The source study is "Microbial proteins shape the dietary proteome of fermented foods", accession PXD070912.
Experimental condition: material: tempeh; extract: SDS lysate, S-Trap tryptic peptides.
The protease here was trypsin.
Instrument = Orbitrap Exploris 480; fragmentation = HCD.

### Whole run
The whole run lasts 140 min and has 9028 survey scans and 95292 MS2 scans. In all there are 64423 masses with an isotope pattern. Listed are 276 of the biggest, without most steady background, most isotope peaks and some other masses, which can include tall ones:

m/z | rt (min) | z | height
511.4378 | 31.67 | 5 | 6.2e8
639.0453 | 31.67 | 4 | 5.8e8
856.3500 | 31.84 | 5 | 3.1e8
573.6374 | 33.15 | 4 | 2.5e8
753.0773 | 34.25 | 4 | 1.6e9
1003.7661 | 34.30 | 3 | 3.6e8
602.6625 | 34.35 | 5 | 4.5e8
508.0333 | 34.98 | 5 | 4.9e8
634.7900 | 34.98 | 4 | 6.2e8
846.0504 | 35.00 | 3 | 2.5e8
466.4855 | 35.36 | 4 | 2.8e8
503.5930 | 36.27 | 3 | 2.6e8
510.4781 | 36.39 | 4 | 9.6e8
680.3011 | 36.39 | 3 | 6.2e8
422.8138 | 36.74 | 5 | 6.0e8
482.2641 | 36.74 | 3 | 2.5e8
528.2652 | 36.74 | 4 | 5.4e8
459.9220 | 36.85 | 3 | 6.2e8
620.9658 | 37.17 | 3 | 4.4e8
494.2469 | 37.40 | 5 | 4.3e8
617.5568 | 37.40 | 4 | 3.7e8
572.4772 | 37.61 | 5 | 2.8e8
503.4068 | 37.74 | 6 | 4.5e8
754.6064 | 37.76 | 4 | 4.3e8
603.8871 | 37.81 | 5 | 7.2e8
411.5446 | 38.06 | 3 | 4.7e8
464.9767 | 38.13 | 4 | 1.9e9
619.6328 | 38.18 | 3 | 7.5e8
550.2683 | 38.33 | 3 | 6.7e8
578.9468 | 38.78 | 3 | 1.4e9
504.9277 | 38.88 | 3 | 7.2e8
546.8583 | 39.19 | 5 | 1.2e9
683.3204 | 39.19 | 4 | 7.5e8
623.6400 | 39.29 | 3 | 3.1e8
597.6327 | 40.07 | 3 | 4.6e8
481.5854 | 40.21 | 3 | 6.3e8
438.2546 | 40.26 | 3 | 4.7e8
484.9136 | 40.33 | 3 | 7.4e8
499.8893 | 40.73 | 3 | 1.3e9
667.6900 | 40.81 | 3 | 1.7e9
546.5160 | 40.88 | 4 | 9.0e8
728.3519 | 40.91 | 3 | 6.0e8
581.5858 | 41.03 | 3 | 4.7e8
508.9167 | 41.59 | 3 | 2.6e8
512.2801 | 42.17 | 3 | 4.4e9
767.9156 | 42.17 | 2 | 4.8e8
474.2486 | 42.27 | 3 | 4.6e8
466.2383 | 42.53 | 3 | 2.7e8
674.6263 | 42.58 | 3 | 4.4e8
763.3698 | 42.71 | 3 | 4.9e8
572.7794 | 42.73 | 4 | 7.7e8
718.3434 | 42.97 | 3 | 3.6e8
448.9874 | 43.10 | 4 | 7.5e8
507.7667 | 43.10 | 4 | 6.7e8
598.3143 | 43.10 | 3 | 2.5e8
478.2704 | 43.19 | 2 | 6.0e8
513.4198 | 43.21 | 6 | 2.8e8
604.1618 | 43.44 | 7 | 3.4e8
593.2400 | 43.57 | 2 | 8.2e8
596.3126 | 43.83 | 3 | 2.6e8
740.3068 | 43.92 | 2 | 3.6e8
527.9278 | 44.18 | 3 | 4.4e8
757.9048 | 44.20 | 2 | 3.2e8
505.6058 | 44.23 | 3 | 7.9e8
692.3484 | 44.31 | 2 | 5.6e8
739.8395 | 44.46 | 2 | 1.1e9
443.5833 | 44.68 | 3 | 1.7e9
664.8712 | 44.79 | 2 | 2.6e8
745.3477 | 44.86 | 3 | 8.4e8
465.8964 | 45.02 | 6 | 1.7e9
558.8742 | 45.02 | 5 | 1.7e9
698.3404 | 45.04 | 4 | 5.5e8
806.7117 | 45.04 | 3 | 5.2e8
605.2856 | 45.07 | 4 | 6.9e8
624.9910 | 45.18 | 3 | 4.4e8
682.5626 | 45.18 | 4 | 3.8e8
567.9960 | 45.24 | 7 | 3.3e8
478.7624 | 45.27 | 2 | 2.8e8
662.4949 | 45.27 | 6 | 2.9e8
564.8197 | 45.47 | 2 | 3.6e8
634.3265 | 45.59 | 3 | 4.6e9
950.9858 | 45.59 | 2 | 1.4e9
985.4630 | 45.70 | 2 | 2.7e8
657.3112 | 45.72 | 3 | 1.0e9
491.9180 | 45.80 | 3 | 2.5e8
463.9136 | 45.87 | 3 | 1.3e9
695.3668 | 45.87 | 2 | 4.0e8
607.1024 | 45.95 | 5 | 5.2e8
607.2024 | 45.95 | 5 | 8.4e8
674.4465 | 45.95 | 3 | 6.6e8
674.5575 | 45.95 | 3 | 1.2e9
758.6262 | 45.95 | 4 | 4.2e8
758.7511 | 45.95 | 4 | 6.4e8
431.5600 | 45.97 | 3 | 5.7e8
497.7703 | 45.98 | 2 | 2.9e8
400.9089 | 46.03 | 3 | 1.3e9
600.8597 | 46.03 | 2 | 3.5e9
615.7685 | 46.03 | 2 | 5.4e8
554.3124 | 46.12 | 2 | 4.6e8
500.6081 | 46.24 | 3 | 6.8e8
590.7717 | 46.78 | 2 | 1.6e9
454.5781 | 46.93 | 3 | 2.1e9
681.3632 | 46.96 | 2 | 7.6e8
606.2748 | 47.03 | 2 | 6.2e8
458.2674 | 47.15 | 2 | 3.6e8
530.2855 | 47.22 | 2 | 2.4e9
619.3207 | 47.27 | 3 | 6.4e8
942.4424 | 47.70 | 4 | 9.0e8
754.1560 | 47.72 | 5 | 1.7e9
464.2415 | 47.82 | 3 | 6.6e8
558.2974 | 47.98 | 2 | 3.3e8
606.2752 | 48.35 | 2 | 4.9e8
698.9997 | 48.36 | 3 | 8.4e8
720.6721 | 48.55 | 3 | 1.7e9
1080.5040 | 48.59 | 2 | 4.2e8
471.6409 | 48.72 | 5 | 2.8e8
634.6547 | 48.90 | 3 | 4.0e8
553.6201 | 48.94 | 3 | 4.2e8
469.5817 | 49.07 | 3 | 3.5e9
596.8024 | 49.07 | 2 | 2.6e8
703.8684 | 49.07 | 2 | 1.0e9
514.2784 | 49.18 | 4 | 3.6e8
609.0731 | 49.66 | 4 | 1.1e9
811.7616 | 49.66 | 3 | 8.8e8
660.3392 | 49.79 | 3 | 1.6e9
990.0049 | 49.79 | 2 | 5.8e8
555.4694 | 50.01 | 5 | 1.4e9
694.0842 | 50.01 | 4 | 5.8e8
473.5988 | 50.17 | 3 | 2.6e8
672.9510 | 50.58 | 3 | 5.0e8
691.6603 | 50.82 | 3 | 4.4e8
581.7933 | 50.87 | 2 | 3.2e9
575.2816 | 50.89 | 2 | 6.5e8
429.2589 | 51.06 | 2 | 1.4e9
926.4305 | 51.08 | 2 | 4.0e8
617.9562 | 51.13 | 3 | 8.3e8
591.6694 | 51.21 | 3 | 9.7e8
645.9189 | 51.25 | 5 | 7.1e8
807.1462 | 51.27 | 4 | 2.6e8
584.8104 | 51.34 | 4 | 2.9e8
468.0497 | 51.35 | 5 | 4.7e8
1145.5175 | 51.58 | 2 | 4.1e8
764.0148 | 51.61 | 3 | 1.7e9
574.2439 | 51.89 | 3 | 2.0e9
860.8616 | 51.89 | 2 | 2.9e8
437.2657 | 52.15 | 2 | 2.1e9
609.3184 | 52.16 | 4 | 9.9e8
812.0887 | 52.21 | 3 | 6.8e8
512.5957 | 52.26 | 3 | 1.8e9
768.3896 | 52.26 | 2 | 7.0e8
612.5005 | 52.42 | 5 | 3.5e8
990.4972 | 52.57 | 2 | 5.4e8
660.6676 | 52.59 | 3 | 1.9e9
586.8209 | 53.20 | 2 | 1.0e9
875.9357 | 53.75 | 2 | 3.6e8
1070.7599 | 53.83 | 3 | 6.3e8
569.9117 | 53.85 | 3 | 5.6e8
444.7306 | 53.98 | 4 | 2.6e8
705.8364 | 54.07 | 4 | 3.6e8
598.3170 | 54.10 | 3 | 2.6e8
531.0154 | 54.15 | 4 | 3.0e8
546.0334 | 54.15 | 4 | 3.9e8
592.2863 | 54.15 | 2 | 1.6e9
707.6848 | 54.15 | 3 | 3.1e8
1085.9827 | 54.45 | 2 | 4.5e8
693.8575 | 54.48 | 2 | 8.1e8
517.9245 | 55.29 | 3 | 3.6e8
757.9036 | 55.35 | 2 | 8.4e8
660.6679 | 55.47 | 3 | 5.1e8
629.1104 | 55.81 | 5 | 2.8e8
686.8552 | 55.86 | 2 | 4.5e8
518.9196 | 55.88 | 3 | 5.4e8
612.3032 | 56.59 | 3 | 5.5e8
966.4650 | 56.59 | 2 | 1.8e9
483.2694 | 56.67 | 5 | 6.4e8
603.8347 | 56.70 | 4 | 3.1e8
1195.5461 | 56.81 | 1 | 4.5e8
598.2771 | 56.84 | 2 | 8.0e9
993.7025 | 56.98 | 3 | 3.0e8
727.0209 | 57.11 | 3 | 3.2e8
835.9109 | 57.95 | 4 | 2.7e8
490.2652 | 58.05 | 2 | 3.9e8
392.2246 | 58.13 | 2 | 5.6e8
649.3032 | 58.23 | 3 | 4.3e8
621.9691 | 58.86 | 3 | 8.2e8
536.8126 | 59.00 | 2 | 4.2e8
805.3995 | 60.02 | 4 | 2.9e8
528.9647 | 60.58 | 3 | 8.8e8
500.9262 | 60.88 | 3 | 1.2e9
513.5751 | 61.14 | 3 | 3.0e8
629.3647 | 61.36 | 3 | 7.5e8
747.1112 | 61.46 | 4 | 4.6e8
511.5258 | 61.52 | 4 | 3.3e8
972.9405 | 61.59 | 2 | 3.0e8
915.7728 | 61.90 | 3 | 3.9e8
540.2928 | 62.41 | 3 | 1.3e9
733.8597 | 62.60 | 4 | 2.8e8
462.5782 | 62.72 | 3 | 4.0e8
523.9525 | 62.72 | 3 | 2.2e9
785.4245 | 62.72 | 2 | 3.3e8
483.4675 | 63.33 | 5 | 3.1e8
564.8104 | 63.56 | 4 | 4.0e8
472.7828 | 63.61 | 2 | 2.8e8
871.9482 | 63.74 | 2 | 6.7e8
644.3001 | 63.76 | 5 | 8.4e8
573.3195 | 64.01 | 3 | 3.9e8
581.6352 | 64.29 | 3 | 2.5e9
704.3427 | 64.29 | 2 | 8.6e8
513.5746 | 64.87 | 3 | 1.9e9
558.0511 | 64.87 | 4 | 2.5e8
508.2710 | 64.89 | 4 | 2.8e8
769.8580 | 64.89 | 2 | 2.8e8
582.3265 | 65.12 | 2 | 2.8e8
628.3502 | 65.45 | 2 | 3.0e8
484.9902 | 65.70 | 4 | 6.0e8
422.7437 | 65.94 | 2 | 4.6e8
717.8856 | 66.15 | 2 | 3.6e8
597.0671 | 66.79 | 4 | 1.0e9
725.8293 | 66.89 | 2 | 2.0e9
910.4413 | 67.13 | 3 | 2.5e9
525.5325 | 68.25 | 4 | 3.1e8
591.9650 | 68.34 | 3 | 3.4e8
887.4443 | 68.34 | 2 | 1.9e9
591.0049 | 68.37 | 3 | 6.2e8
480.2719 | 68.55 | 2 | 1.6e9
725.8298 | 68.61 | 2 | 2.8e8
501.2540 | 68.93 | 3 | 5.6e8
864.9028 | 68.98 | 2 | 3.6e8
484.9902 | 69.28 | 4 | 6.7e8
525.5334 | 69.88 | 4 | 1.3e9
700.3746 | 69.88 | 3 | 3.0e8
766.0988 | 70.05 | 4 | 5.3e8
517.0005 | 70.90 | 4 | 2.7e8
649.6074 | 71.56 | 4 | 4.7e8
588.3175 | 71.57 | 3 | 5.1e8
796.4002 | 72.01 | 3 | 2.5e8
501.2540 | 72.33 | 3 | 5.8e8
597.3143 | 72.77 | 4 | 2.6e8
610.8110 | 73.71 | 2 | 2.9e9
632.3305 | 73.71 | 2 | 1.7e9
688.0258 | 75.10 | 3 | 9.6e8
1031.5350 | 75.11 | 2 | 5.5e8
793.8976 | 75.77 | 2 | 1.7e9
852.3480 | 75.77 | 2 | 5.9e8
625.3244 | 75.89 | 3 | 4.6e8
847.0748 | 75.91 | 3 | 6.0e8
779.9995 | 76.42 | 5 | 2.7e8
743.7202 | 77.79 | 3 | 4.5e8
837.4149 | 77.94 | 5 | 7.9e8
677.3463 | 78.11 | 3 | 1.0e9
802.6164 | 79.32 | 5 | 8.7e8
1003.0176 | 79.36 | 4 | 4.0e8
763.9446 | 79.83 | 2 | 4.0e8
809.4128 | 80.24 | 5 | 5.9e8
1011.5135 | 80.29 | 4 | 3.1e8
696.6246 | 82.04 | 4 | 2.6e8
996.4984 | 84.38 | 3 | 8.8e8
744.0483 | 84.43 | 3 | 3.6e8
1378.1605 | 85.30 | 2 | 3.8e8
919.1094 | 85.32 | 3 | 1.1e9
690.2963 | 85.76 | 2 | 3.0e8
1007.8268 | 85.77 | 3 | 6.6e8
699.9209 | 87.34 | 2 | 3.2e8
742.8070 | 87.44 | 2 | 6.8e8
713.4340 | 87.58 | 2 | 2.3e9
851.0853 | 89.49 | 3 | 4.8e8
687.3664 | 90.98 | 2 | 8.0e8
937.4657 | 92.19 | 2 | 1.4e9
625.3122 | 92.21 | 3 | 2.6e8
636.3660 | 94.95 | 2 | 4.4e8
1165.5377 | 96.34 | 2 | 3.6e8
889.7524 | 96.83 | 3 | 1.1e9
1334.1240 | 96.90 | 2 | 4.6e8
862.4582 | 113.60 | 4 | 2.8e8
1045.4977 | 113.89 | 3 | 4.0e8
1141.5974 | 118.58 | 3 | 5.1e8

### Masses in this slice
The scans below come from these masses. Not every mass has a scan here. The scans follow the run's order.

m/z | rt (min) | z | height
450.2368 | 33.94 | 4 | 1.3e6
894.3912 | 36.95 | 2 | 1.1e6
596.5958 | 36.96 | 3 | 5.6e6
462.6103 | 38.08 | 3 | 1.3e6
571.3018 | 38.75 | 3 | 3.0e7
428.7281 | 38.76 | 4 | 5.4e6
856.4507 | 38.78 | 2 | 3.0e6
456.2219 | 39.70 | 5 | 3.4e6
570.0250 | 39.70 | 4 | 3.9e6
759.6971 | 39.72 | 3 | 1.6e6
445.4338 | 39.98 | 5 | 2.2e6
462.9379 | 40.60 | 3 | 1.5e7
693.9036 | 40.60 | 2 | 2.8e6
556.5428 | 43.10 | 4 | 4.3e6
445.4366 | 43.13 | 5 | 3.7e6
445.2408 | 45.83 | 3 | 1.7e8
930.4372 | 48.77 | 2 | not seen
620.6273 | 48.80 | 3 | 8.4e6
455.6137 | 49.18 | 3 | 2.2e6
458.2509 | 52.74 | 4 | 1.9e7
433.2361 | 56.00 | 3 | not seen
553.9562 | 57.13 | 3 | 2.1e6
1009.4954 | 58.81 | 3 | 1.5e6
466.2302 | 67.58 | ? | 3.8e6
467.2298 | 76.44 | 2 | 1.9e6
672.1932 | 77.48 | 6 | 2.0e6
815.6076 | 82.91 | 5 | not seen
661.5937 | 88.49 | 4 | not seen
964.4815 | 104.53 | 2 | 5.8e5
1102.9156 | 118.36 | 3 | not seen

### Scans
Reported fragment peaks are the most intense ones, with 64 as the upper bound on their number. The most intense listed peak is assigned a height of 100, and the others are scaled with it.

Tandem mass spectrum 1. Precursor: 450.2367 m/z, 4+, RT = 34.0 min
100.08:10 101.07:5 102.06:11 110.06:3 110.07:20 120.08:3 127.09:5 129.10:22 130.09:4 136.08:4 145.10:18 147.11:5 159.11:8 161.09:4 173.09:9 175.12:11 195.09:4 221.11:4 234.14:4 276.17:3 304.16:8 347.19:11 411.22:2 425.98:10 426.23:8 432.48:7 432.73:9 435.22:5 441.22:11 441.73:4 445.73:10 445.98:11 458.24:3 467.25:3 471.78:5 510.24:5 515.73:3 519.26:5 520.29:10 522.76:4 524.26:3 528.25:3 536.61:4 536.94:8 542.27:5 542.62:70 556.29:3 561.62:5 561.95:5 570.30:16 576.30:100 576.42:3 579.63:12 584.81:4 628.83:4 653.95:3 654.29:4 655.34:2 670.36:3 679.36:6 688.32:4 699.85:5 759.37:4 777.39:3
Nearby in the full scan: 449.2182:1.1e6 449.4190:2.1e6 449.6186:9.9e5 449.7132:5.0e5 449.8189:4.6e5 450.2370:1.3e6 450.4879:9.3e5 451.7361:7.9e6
Ion assignments: y14+++ (576.30), y13+++ (542.62), imm H (110.07), a2 (145.10), y1 (175.12), y8+++ (347.19), imm E (102.06), y3 (441.22), p-NH3++++ (445.98), y8++ (520.29), p-H2O++++ (445.73), b2 (173.09), y14++++ M+1 (432.73), y2 (304.16), y14++++ (432.48), b12++ (679.36), y11++ (699.85), y4 (542.27), b9++ (522.76), b7 (759.37), y9++ (584.81), b11++ (628.83), y3++ (221.11), int. ARTE (458.24), b12-H2O++ (670.36), y4-H2O (524.26)
Possible peptides:
  ATARTEEERVITHER | confident, 99%

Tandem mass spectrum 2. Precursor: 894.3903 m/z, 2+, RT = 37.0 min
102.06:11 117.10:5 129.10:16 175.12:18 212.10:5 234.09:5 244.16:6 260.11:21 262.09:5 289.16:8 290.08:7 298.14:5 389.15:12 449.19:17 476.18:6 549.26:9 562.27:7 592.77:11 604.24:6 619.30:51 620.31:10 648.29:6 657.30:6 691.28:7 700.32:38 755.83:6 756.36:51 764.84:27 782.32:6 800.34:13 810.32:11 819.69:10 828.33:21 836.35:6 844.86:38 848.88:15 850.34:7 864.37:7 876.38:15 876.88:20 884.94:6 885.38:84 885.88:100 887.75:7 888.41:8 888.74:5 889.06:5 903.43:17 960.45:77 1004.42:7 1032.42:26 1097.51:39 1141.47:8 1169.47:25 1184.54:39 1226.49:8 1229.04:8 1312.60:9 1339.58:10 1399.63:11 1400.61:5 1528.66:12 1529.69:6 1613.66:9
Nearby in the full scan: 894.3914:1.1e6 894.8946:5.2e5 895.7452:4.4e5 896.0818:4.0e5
Ion assignments: p-NH3++ (885.88), p-H2O++ (885.38), y8 (960.45), y6 (756.36), y5 (619.30), y9 (1097.51), y10 (1184.54), y12++ (700.32), y14++ (844.86), y13++ (764.84), b9 (1032.42), b10 (1169.47), b7 (828.33), b2 (260.11), y1 (175.12), y3 (449.19), y7 (903.43), a7 (800.34), y13 (1528.66), b3 (389.15), b7-H2O (810.32), y12 (1399.63), imm E (102.06), y10++ (592.77), b12 (1339.58), y9++ (549.26), b14 (1613.66), y11 (1312.60), b11 (1226.49), y2 (289.16), a9 (1004.42), y4 (562.27), int. C[+57.0215]E (290.08), b6 (691.28), b4 (476.18), b5 (604.24), y11-NH3++ (648.29), y14-NH3++ (836.35), y13-H2O++ (755.83), int. C[+57.0215]E-CO (262.09)
Possible peptides:
  VC[+57.0215]ESQSHGFHGLC[+57.0215]NR | confident, 99%

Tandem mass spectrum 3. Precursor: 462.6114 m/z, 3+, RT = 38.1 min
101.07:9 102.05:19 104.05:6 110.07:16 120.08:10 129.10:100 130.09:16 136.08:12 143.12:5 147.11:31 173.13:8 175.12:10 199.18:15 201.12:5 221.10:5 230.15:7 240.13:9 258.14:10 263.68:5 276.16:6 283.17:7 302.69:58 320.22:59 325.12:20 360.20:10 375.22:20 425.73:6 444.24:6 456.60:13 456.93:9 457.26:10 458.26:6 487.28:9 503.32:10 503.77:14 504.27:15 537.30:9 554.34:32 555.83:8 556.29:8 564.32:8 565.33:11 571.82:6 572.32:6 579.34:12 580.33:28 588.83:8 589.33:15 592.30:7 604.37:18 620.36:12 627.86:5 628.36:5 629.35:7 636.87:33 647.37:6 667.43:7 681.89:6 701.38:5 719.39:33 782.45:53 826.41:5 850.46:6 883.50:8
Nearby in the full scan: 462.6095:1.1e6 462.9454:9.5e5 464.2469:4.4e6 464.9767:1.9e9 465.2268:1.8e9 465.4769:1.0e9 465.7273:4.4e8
Ion assignments: y1-H2O (129.10), y5++ (302.69), b7 (782.45), y11++ (636.87), y6 (719.39), b5 (554.34), y1 (147.11), y10++ (580.33), y3 (375.22), imm E (102.05), y5 (604.37), y1-NH3 (130.09), a2 (199.18), p-H2O+++ (456.60), b11++ (620.36), y4 (503.32), y2-H2O (258.14), y6++ (360.20), p-NH3+++ (456.93), b8 (883.50), b10++ (555.83), b6 (667.43), int. TK (230.15), y2 (276.16), y10-NH3++ M+1 (572.32), y10-NH3++ (571.82), int. DTKV (444.24), y11-NH3++ (628.36), y11-H2O++ (627.86), y6-H2O (701.38)
Possible peptides:
  LIRNGLDTKVEK | confident, 99%

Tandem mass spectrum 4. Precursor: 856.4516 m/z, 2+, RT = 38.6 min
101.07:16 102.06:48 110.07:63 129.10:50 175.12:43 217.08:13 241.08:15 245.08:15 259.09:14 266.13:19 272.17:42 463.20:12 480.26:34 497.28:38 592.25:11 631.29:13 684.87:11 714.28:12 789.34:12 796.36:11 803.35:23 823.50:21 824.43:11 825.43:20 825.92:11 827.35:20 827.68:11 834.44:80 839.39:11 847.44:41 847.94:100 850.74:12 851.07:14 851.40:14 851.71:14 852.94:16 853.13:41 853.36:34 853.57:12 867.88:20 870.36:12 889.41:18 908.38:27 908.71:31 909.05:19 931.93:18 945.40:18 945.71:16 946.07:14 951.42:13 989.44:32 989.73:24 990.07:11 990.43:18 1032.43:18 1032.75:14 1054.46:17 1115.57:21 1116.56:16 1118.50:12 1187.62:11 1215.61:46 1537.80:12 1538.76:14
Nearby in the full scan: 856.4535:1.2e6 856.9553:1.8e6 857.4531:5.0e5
Ion assignments: p-NH3++ (847.94), imm H (110.07), imm E (102.06), b11 (1215.61), y1 (175.12), p-H2O++ (847.44), y5 (497.28), y5-NH3 (480.26), y11 (1115.57), b7 (889.41), b10 (1116.56), b15 (1537.80), a11 (1187.62)
Possible peptides:
  TTTHRYEAGVVPPGAR | leaning, 75%

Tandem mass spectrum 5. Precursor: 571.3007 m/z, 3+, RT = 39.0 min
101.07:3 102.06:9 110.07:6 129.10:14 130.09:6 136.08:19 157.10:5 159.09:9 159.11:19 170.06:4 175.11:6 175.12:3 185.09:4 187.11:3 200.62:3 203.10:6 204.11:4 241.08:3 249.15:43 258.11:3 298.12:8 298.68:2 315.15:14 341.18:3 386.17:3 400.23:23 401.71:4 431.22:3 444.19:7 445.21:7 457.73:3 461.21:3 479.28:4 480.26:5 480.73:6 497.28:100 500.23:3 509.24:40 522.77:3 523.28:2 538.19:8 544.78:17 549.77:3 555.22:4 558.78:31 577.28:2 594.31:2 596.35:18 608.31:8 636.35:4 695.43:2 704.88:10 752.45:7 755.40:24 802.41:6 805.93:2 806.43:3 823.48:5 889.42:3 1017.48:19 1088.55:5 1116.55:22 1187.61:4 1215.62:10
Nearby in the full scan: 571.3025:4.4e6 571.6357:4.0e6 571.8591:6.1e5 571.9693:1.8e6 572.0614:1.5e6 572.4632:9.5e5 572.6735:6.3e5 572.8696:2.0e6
Ion assignments: y5 (497.28), y5++ (249.15), b9++ (509.24), b10++ (558.78), y14++ (755.40), y4 (400.23), b10 (1116.55), b9 (1017.48), imm Y (136.08), y6 (596.35), int. GV-CO (129.10), y13++ (704.88), b11 (1215.62), imm E (102.06), b11++ (608.31), y8 (752.45), b7++ (445.21), b2 (203.10), b8++ (480.73), imm H (110.07), a2 (175.11), a10 (1088.55), y9 (823.48), y5-NH3 (480.26), int. GV (157.10), a11 (1187.61), b2-H2O (185.09), y12++ (636.35), y1 (175.12), int. EAG (258.11), y4++ (200.62), b7 (889.42), b10-H2O++ (549.77), y15++ M+1 (806.43), b9-H2O++ (500.23), y6++ (298.68), y7 (695.43), y15++ (805.93)
Possible peptides:
  TTTHRYEAGVVPPGAR | confident, 99%

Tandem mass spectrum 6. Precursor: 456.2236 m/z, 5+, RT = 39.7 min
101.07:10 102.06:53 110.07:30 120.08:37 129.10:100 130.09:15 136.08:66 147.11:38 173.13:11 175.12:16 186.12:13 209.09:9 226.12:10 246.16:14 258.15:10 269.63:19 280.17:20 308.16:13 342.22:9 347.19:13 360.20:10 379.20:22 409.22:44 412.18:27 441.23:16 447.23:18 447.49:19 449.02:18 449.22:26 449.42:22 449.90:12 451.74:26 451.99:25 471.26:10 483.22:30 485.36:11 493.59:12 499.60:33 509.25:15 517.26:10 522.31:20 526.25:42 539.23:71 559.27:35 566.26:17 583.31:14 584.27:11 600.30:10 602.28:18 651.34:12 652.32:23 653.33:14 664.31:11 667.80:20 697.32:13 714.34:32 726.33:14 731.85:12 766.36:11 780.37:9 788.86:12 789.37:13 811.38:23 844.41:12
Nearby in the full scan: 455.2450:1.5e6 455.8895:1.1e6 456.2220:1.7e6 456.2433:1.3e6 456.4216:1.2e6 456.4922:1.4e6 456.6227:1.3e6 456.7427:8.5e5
Ion assignments: y1-H2O (129.10), imm Y (136.08), a1 (102.06), y13+++ (526.25), y1 (147.11), y14+++ (559.27), b5-H2O (483.22), b4-H2O (412.18), y11++ (667.80), b6 (602.28), y8++ (509.25), y1-NH3 (130.09), y6 (726.33), y13++ M+1 (789.37), y3 (347.19), y13++ (788.86), y12++ (731.85), b6-H2O (584.27), y2-H2O (258.15), int. VNK (342.22)
Possible peptides:
  EGKDATVNKMGEYKDYTAEK | fairly confident, 90%
Probable second peptide in the scan: KQSELEEIYAR (3+, m/z 455.91): y1 (175.12), y2 (246.16), y3 (409.22), y4 (522.31), y5 (651.34), b7 (844.41)

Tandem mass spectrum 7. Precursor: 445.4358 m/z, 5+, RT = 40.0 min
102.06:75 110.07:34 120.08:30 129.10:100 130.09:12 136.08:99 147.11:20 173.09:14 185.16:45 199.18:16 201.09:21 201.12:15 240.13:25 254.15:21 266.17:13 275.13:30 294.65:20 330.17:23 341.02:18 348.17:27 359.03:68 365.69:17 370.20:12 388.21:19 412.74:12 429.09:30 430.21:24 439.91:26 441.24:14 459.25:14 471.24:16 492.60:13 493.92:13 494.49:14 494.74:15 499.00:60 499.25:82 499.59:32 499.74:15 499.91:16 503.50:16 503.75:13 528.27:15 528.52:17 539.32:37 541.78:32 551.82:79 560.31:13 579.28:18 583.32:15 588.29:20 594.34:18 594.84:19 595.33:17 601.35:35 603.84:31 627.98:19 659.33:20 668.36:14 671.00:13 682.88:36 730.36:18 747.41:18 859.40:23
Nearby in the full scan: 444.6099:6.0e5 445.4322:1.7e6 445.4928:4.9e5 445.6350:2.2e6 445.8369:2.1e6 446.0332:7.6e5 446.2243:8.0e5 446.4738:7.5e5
Ion assignments: y1-H2O (129.10), imm Y (136.08), y10++ (551.82), imm E (102.06), y12++ (682.88), y11++ (601.35), imm H (110.07), b2 (275.13), b8++ (430.21), b8 (859.40), b6++ (330.17), y1 (147.11), b5 (588.29), b6 (659.33), b5++ (294.65), b3 (388.21), b7 (730.36), y13++ (747.41), b7++ (365.69), b4-H2O (441.24), b4 (459.25), y5 (560.31), b3-H2O (370.20), y1-NH3 (130.09)
Possible peptides:
  HHLAEAAEYVGQKTKEVGQK | confident, 99%

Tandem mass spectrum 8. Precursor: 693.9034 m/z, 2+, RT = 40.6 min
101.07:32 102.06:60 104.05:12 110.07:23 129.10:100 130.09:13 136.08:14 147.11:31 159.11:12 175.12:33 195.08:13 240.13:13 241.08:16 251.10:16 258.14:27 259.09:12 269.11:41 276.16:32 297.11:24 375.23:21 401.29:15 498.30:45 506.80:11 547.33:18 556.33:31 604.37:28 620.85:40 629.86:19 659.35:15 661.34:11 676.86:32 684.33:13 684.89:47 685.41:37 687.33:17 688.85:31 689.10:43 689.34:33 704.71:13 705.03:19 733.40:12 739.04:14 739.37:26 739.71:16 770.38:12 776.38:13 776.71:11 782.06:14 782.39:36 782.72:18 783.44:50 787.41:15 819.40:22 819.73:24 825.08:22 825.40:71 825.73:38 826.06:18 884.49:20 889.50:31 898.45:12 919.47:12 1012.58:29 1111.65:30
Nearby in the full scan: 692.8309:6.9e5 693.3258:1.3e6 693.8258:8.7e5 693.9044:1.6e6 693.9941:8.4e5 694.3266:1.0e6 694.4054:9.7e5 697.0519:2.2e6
Against scan 3, this peptide measures about 0.98 Da heavier. Shared peaks include scan 3's y1, y2, y3 and y5. Moved by the same mass, divided by the ion's charge: that scan's b7 to 783.44, b8 to 884.49, b10++ to 556.33, b11++ to 620.85.
Ion assignments: y1-H2O (129.10), imm E (102.06), b7 (783.44), p-H2O++ (684.89), b4 (498.30), b11++ (620.85), y2 (276.16), y1 (147.11), b10++ (556.33), y8 (889.50), b10 (1111.65), b9 (1012.58), y5 (604.37), y2-H2O (258.14), y3 (375.23), b8 (884.49), b10-H2O++ (547.33), y1-NH3 (130.09), b9++ (506.80)
Possible peptides:
  LIRN[+0.9840]GLDTKVEK | confident, 99%

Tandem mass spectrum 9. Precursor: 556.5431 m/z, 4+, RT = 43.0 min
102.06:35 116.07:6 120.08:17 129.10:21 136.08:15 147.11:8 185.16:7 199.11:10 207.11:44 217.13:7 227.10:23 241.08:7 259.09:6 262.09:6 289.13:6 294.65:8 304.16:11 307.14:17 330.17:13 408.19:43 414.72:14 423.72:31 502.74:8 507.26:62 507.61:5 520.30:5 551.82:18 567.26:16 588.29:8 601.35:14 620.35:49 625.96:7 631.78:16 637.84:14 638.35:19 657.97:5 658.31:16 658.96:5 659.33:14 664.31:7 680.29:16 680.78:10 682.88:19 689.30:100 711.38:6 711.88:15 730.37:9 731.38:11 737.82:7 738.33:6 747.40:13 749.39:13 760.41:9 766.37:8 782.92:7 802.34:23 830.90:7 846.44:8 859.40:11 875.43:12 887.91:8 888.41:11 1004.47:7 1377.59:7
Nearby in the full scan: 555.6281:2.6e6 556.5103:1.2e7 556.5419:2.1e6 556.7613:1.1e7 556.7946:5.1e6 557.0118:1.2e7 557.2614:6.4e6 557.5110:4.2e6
The same neutral mass as scan 7, in a different charge state, but 3 min later. The peaks in common include that scan's b6++, b7, b8, y1, y10++, y11++, y12++ and y13++.
Ion assignments: imm E (102.06), y1-H2O (129.10), y12++ (682.88), y10++ (551.82), imm Y (136.08), b6 (659.33), y11++ (601.35), y13++ (747.40), b6++ (330.17), b8 (859.40), b7 (730.37), b5 (588.29), b5++ (294.65), b9-H2O++ (502.74), y1 (147.11), y14++ (782.92)
Possible peptides:
  HHLAEAAEYVGQKTKEVGQK | fairly confident, 90%

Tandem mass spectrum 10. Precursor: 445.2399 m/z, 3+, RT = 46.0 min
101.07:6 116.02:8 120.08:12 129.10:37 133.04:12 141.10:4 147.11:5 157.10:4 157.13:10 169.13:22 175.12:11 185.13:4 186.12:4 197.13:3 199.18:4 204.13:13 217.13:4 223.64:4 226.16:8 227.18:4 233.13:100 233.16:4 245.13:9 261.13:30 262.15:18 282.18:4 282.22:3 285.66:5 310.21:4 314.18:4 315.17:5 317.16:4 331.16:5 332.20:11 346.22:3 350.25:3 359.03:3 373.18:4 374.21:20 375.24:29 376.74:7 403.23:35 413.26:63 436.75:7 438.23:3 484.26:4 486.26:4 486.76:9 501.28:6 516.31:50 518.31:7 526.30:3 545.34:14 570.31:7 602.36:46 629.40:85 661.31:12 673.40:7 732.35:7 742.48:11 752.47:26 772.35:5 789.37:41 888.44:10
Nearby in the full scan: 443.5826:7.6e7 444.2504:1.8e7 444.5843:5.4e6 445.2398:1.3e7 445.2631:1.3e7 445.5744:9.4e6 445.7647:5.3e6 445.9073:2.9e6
Ion assignments: b7 (789.37), y3 (375.24), y4 (545.34), b6 (661.31), y1 (175.12), y5 (673.40), imm Q (101.07), b3 (331.16), b7-NH3 (772.35), y7++ (438.23)
Possible peptides:
  SKDKSDQK[+42.0106]SLR | tentative, 60%

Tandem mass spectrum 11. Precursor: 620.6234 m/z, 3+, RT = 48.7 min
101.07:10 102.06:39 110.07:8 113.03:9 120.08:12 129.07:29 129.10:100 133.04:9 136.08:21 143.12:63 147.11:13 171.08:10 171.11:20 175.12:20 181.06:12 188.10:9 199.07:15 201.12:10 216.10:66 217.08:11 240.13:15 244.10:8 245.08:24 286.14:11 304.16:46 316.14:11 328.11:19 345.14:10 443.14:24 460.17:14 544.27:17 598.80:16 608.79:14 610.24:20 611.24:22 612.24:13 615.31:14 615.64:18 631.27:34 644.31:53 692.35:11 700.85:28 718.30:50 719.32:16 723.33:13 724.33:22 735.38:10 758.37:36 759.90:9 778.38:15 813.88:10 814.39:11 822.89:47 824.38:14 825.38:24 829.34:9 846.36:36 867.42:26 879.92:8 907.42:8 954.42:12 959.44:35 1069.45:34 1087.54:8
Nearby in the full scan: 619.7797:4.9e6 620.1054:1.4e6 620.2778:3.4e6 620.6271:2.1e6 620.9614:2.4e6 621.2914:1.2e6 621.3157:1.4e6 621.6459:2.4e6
Ion assignments: b2 (216.10), y11++ (644.31), y6 (718.30), y14++ (822.89), y2 (304.16), imm E (102.06), y13++ (758.37), y7 (846.36), y8 (959.44), y5 (631.27), y12++ (700.85), b4-NH3 (443.14), int. ED (245.08), y1 (175.12), b3-NH3 (328.11), y9++ (544.27), b2-NH3 (199.07), b11++ (615.31), b4 (460.17), y10++ (608.79), y14-H2O++ M+1 (814.39), y5++ (316.14), y14-H2O++ (813.88), b3 (345.14), imm Q (101.07), y7-NH3 (829.34), a2 (188.10), y9 (1087.54), y15++ (879.92)
Possible peptides:
  TNEDIAEKLQSPDDER | confident, 99%

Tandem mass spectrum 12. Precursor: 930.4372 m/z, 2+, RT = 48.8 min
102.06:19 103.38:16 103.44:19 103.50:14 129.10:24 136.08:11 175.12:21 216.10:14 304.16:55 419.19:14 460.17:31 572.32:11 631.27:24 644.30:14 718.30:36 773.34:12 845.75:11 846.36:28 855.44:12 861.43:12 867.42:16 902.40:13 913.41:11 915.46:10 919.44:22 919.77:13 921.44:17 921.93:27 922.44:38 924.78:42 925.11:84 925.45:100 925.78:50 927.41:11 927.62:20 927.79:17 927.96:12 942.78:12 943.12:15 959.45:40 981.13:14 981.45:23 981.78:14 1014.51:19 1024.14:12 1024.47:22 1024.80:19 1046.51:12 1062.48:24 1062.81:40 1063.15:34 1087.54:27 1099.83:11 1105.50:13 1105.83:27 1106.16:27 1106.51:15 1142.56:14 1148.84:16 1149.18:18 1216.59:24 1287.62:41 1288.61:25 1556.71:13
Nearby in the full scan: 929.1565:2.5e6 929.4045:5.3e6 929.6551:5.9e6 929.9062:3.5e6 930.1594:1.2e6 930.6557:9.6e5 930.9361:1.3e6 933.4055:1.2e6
Same neutral mass as scan 11, at another charge and at about the same time. The peaks in common include scan 11's b4, y1, y2, y5, y6, y7, y8 and y9.
Ion assignments: y2 (304.16), y11 (1287.62), y8 (959.45), p-H2O++ M+2 (922.44), y6 (718.30), b4 (460.17), y7 (846.36), p-H2O++ M+1 (921.93), y9 (1087.54), y10 (1216.59), y5 (631.27), y1 (175.12), imm E (102.06), b9 (1014.51), p-H2O++ (921.44), y3 (419.19), b2 (216.10), b10 (1142.56), b14 (1556.71), b7 (773.34)
Possible peptides:
  TNEDIAEKLQSPDDER | confident, 99%

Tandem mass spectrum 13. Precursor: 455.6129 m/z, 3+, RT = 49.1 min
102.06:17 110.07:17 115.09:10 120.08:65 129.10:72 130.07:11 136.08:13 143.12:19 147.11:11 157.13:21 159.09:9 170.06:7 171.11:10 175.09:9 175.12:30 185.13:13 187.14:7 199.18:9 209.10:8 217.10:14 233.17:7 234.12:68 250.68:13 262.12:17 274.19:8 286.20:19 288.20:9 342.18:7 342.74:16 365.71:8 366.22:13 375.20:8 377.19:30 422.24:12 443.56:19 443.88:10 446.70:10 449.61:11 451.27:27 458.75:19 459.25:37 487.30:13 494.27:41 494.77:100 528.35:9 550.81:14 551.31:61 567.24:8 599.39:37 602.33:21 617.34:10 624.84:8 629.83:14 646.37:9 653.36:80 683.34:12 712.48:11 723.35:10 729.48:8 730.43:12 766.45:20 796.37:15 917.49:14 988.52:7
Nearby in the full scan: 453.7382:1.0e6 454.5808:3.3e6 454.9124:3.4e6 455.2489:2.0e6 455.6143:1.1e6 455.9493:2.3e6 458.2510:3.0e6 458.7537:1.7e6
Ion assignments: y5 (653.36), b2++ (129.10), b6 (599.39), y1 (175.12), y3 (451.27), y6 (766.45), imm Y (136.08), b7 (712.48), p-H2O+++ (449.61), y2 (288.20), b5 (528.35)
Possible peptides:
  KKGTIALTTYLR | confident, 99%
Probable second peptide in the scan: NFLAGEKDNVVR (3+, m/z 454.58): b2 (262.12), y2 (274.19), b3 (375.20), y4 (487.30), y5 (602.33), y6 (730.43)

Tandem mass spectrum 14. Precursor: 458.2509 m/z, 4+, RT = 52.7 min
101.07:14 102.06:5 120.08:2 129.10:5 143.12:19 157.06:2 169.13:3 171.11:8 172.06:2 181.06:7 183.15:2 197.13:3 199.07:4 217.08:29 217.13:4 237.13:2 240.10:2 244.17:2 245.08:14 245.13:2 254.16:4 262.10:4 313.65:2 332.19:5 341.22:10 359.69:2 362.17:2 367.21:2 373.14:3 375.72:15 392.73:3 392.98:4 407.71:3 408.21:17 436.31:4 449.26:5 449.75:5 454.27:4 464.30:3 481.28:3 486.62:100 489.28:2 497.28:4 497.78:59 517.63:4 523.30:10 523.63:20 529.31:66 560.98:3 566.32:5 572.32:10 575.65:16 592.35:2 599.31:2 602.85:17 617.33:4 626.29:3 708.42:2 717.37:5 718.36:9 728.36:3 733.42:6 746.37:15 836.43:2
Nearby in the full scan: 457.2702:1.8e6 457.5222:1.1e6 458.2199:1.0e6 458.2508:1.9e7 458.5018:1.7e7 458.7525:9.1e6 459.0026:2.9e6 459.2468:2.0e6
Ion assignments: y12+++ (486.62), y13+++ (529.31), y8++ (497.78), a2 (217.08), y10++ (602.85), y6++ (375.72), imm Q (101.07), b2 (245.08), y14+++ (572.32), y6-NH3 (733.42), y8+++ (332.19), y7++ (449.26), imm E (102.06), y4 (497.28), int. PF-CO (217.13), y2-H2O (254.16), y11+++ (454.27), b3 (373.14), b5 (626.29), int. PRPI (464.30), imm F (120.08), int. PF (245.13), b5++ (313.65), b7 (836.43), y6-NH3++ (367.21), b6++ (362.17), int. PRPIPF (708.42)
Possible peptides:
  DEQPRPIPFPRPQPR | confident, 99%

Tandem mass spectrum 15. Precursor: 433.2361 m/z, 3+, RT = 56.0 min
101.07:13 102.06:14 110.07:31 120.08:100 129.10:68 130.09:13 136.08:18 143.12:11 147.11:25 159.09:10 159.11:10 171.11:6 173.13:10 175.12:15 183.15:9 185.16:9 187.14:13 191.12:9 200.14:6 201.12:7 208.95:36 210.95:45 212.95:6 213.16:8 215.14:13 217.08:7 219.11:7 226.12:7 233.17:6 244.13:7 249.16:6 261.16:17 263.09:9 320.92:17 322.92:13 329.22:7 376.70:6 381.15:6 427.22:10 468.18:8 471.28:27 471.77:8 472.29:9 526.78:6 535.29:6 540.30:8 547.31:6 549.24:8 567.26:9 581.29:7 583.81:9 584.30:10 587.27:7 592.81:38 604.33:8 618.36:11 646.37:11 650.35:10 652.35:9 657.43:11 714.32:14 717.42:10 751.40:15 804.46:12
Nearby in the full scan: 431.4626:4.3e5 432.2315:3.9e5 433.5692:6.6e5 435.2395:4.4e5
Ion assignments: imm F (120.08), y1-H2O (129.10), y10++ (592.81), imm H (110.07), y1 (147.11), y2 (261.16), imm Q (101.07), y1-NH3 (130.09), y7 (804.46), y5 (618.36), y10-H2O++ (583.81), int. N[+0.9840]QHS (468.18), a2 (201.12), y2-NH3 (244.13), y9-NH3++ (526.78), int. N[+0.9840]QH (381.15), y9++ (535.29)
Possible peptides:
  IN[+0.9840]QHSVFPLNK | fairly confident, 95%

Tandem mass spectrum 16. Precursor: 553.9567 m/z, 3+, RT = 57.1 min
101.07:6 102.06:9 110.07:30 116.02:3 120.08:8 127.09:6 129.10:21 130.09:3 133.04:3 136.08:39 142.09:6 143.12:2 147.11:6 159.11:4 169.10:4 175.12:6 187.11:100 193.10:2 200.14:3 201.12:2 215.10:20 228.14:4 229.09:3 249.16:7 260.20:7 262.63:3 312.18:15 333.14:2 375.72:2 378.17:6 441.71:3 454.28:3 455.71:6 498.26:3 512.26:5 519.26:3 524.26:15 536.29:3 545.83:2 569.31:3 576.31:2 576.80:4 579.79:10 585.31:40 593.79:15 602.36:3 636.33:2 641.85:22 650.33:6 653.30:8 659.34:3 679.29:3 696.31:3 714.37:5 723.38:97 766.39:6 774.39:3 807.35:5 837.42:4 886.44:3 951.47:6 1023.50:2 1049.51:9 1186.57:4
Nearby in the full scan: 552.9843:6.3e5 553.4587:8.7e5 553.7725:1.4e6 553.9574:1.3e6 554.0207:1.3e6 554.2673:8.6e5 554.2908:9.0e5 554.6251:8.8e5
Ion assignments: a2 (187.11), y12++ (723.38), y10++ (585.31), imm Y (136.08), imm H (110.07), y11++ (641.85), y1-H2O (129.10), b2 (215.10), imm E (102.06), imm F (120.08), y2 (260.20), b3 (378.17), y1 (147.11), y12-H2O++ (714.37), y10-NH3++ (576.80), y1-NH3 (130.09), y4 (454.28), y10-H2O++ (576.31)
Possible peptides:
  DVYLPRDEAFGHLK | fairly confident, 90%

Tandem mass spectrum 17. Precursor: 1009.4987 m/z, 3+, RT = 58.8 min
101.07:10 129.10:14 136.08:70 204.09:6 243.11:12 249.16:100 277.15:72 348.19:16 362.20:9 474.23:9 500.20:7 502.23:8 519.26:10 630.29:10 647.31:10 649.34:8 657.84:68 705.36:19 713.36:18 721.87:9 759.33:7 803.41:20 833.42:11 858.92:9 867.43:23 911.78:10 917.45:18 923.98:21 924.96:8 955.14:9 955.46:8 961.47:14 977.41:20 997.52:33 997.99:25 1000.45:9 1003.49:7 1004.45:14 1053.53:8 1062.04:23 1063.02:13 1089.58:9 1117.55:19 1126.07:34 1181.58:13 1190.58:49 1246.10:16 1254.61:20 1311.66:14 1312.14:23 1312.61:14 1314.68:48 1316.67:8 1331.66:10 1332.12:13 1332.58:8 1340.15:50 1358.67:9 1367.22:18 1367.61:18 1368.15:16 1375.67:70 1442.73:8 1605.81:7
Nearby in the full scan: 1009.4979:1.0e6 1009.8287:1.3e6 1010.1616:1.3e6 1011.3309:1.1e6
Ion assignments: a2 (249.16), b2 (277.15), y24++ (1375.67), imm Y (136.08), y12++ (657.84), y23++ (1340.15), y20++ (1190.58), y12 (1314.68), y19++ (1126.07), y17++ (997.52), y15++ (867.43), y18++ (1062.04), y16++ (923.98), y21++ (1254.61), y14++ (803.41), y7 (705.36), y19-NH3++ (1117.55), y24+++ (917.45), y13-NH3++ (713.36), y21-NH3++ (1246.10), b3 (348.19), b24-NH3++ (1368.15), y9 (961.47), y1-H2O (129.10), b20-NH3++ (1181.58), int. NQ (243.11), y8 (833.42), b6-NH3 (630.29), b5 (519.26), imm Q (101.07), b6 (647.31), y25+++ (955.14), y3 (362.20), y15-NH3++ (858.92), y13++ (721.87), y10 (1089.58), b5-NH3 (502.23), y13 (1442.73), y12-NH3++ (649.34), y18-NH3++ (1053.53), p-H2O+++ (1003.49), y14 (1605.81), b7-NH3 (759.33)
Possible peptides:
  YLAGNQEQEFLQYQPQKQQGGTQSQK | confident, 99%

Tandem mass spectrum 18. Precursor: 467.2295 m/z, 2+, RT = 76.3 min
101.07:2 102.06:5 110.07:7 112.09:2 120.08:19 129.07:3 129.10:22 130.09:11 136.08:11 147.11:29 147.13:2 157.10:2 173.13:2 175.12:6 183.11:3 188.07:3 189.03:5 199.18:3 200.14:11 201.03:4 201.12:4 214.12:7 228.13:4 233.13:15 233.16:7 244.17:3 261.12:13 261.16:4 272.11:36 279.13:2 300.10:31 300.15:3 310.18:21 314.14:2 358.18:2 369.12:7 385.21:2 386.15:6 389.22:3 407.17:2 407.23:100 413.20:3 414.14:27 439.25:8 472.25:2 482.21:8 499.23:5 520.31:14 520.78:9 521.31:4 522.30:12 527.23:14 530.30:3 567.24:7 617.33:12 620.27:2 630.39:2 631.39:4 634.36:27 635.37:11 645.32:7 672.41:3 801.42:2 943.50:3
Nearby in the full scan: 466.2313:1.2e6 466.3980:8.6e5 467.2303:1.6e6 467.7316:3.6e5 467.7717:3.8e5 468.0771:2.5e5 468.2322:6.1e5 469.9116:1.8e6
Ion assignments: y3 (407.23), a3 (272.11), b3 (300.10), y1 (147.11), b4 (414.14), y5 (634.36), y1-H2O (129.10), y2 (310.18), int. PY-CO (233.13), b5 (527.23), y4 (520.31), int. PY (261.12), y5-NH3 (617.33), imm Y (136.08), int. NI-CO (200.14), y1-NH3 (130.09), int. VN (214.12), a4 (386.15), int. NI (228.13), b2 (201.03), y3-H2O (389.22), int. GV (157.10)
Possible peptides:
  C[+39.9949]GVNIPYK | leaning, 75%

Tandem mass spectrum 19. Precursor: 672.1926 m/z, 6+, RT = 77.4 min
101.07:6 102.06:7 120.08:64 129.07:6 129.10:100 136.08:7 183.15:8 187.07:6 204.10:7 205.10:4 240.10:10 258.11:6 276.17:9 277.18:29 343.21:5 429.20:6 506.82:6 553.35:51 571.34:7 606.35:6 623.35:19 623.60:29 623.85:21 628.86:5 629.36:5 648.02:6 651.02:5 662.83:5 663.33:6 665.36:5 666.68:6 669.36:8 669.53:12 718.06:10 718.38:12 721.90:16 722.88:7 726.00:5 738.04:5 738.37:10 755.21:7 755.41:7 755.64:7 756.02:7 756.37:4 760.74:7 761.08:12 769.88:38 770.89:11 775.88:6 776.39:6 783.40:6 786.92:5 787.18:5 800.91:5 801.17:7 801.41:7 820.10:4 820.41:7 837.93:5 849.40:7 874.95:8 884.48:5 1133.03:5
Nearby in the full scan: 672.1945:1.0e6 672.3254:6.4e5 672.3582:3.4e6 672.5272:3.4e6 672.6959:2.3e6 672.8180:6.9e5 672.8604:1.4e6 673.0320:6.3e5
Ion assignments: imm F (120.08), y5 (553.35), b13++ (769.88), y5++ (277.18), y13++ (721.90), p-NH3^6 M+1 (669.53), y20+++ M+1 (761.08), b2-H2O (240.10), y19+++ (718.06), int. FK (276.17), b15++ (874.95), p-NH3^6 (669.36), y20+++ (760.74), a1 (102.06), imm Y (136.08), y10++ (571.34), b2 (258.11), y16+++ (606.35), imm Q (101.07), y9++ (506.82), int. GE (187.07), y3 (343.21), y11++ M+1 (629.36), y11++ (628.86), b7 (884.48), b19+++ (738.04)
Possible peptides:
  [+42.0106]-SQEQLKKPQGEQDPIKYGDVFKVSDELAFKPIAPR | fairly confident, 90%

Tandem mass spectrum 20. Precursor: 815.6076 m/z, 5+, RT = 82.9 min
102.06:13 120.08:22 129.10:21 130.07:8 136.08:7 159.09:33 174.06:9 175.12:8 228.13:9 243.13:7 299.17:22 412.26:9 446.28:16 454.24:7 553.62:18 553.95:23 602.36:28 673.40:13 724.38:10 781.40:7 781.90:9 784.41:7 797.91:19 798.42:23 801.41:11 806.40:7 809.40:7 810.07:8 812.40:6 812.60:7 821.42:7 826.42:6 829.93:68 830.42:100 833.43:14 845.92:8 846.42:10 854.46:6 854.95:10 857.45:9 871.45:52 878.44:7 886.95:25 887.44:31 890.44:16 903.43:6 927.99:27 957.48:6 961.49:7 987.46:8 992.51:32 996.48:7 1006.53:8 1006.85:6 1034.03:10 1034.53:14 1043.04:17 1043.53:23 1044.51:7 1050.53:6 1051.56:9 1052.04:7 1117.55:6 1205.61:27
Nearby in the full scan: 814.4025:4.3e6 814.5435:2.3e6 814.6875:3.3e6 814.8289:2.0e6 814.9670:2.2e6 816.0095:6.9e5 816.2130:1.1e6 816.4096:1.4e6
Ion assignments: b16++ (871.45), imm W (159.09), b18++ (992.51), y6 (602.36), b17++ (927.99), y11 (1205.61), b15++ M+1 (798.42), b3 (299.17), imm F (120.08), b15++ (797.91), b19++ (1043.04), y4 (446.28), b19-NH3++ (1034.53), y8 (833.43), y7 (673.40), imm E (102.06), y13++ (724.38), b19-H2O++ (1034.03), y22+++ (846.42), b2 (228.13), y14++ M+1 (781.90), b4 (412.26), y1 (175.12), y14++ (781.40), int. IE (243.13), y9 (961.49), int. NNKP (454.24)
Possible peptides:
  LNALKPDNRIESEGGFIETWNQNNKPFQC[+57.0215]AGVALSR | leaning, 75%

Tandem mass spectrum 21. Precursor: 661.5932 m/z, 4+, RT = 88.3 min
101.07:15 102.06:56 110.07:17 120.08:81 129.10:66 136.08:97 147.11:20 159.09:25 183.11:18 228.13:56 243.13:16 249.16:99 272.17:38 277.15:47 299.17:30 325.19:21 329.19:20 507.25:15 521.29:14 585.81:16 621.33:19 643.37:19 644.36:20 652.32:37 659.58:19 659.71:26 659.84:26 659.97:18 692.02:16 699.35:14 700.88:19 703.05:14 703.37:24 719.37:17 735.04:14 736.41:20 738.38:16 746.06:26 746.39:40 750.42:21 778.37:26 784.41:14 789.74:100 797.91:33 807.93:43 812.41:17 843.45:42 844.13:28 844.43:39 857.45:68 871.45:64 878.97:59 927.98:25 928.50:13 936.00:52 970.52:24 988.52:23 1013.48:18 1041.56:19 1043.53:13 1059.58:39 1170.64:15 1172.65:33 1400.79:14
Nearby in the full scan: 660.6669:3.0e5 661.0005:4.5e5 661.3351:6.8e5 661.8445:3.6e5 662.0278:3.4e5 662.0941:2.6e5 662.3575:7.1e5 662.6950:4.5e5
Ion assignments: y22+++ (789.74), a2 (249.16), imm Y (136.08), y8 (857.45), imm E (102.06), b2 (277.15), y21+++ M+1 (746.39), y2 (272.17), y21+++ (746.06), y9 (970.52), y3 (329.19), y12++ (621.33), y10 (1041.56), y11++ (585.81), y20+++ (703.05), y10++ (521.29)
Possible peptides:
  LYMEARPLEEGLAEAIDDGKIGPR | fairly confident, 90%

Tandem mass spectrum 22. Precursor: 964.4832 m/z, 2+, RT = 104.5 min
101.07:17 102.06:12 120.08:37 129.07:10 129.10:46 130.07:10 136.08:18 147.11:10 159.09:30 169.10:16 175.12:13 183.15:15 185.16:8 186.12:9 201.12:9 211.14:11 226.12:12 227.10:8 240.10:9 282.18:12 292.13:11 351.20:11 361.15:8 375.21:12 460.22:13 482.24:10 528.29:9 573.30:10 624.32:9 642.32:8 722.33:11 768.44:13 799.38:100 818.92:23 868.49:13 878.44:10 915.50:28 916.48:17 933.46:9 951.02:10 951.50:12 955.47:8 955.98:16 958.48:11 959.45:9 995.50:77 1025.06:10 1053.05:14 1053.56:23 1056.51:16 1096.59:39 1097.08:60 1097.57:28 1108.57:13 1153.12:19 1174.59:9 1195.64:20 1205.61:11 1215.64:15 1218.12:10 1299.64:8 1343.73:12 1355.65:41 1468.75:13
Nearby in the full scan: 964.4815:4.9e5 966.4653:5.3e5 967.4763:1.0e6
Ion assignments: y7 (799.38), y9 (995.50), y1-H2O (129.10), y12 (1355.65), imm F (120.08), y15++ (818.92), y11 (1195.64), imm Y (136.08), y10 (1108.57), b5 (460.22), y13 (1468.75), int. PAI (282.18), y3 (351.20), b3 (292.13), y1 (147.11), b6 (573.30), y4 (482.24), y2-H2O (186.12), b9 (933.46), p-H2O++ (955.47), int. IC[+57.0215]S (361.15)
Possible peptides:
  GFSPAIC[+57.0215]SLPVPGYMFGK | confident, 99%

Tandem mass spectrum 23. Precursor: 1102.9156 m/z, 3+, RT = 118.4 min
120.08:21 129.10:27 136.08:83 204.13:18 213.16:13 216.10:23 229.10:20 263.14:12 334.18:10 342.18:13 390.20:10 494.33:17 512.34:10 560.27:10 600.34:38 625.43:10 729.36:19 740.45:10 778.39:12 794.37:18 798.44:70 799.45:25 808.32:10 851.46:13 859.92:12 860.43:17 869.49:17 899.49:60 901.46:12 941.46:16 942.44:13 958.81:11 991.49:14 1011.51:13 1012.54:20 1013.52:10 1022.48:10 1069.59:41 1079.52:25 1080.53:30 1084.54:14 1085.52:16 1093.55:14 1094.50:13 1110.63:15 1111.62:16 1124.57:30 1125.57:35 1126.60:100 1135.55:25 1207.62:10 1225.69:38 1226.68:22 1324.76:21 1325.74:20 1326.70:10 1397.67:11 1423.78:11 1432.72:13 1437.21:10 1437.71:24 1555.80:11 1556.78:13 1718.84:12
Ion assignments: y12 (1126.60), imm Y (136.08), y8 (798.44), y9 (899.49), y11 (1069.59), y13 (1225.69), y6 (600.34), y1-H2O (129.10), y28-H2O++ (1437.71), y14 (1324.76), y2 (204.13), b8 (869.49), b5-H2O (494.33), b10 (1110.63), b2 (213.16), b16 (1718.84), int. YV (263.14), b15 (1555.80), y4 (390.20), b6 (625.43), b7 (740.45), b5 (512.34)
Possible peptides:
  VLLSVLDELQGSEDGYYVVVGGITPTPLGEGK at M+2 | confident, 98%

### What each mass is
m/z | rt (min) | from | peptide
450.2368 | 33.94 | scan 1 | ATARTEEERVITHER
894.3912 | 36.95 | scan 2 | VC[+57.0215]ESQSHGFHGLC[+57.0215]NR
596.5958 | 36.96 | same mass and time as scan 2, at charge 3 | VC[+57.0215]ESQSHGFHGLC[+57.0215]NR
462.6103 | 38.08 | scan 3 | LIRNGLDTKVEK
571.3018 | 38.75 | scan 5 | TTTHRYEAGVVPPGAR
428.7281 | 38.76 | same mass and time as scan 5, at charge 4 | TTTHRYEAGVVPPGAR
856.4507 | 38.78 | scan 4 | TTTHRYEAGVVPPGAR (uncertain)
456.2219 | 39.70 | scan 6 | EGKDATVNKMGEYKDYTAEK
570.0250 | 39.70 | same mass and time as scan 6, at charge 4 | EGKDATVNKMGEYKDYTAEK
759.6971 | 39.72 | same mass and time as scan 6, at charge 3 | EGKDATVNKMGEYKDYTAEK
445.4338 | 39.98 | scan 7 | HHLAEAAEYVGQKTKEVGQK
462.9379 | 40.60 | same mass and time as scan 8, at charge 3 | LIRN[+0.9840]GLDTKVEK
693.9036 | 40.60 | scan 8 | LIRN[+0.9840]GLDTKVEK
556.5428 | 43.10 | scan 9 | HHLAEAAEYVGQKTKEVGQK
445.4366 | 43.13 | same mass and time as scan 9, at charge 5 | HHLAEAAEYVGQKTKEVGQK
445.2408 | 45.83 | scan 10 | SKDKSDQK[+42.0106]SLR (uncertain)
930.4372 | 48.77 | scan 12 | TNEDIAEKLQSPDDER
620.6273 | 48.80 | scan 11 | TNEDIAEKLQSPDDER
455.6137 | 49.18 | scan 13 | KKGTIALTTYLR
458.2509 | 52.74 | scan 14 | DEQPRPIPFPRPQPR
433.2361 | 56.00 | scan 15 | IN[+0.9840]QHSVFPLNK
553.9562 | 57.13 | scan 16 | DVYLPRDEAFGHLK
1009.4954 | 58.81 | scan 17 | YLAGNQEQEFLQYQPQKQQGGTQSQK
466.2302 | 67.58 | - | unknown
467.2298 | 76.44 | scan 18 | C[+39.9949]GVNIPYK (uncertain)
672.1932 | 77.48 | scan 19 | [+42.0106]-SQEQLKKPQGEQDPIKYGDVFKVSDELAFKPIAPR
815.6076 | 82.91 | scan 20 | LNALKPDNRIESEGGFIETWNQNNKPFQC[+57.0215]AGVALSR (uncertain)
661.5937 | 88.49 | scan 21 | LYMEARPLEEGLAEAIDDGKIGPR
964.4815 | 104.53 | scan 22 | GFSPAIC[+57.0215]SLPVPGYMFGK
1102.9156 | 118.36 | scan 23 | VLLSVLDELQGSEDGYYVVVGGITPTPLGEGK at M+2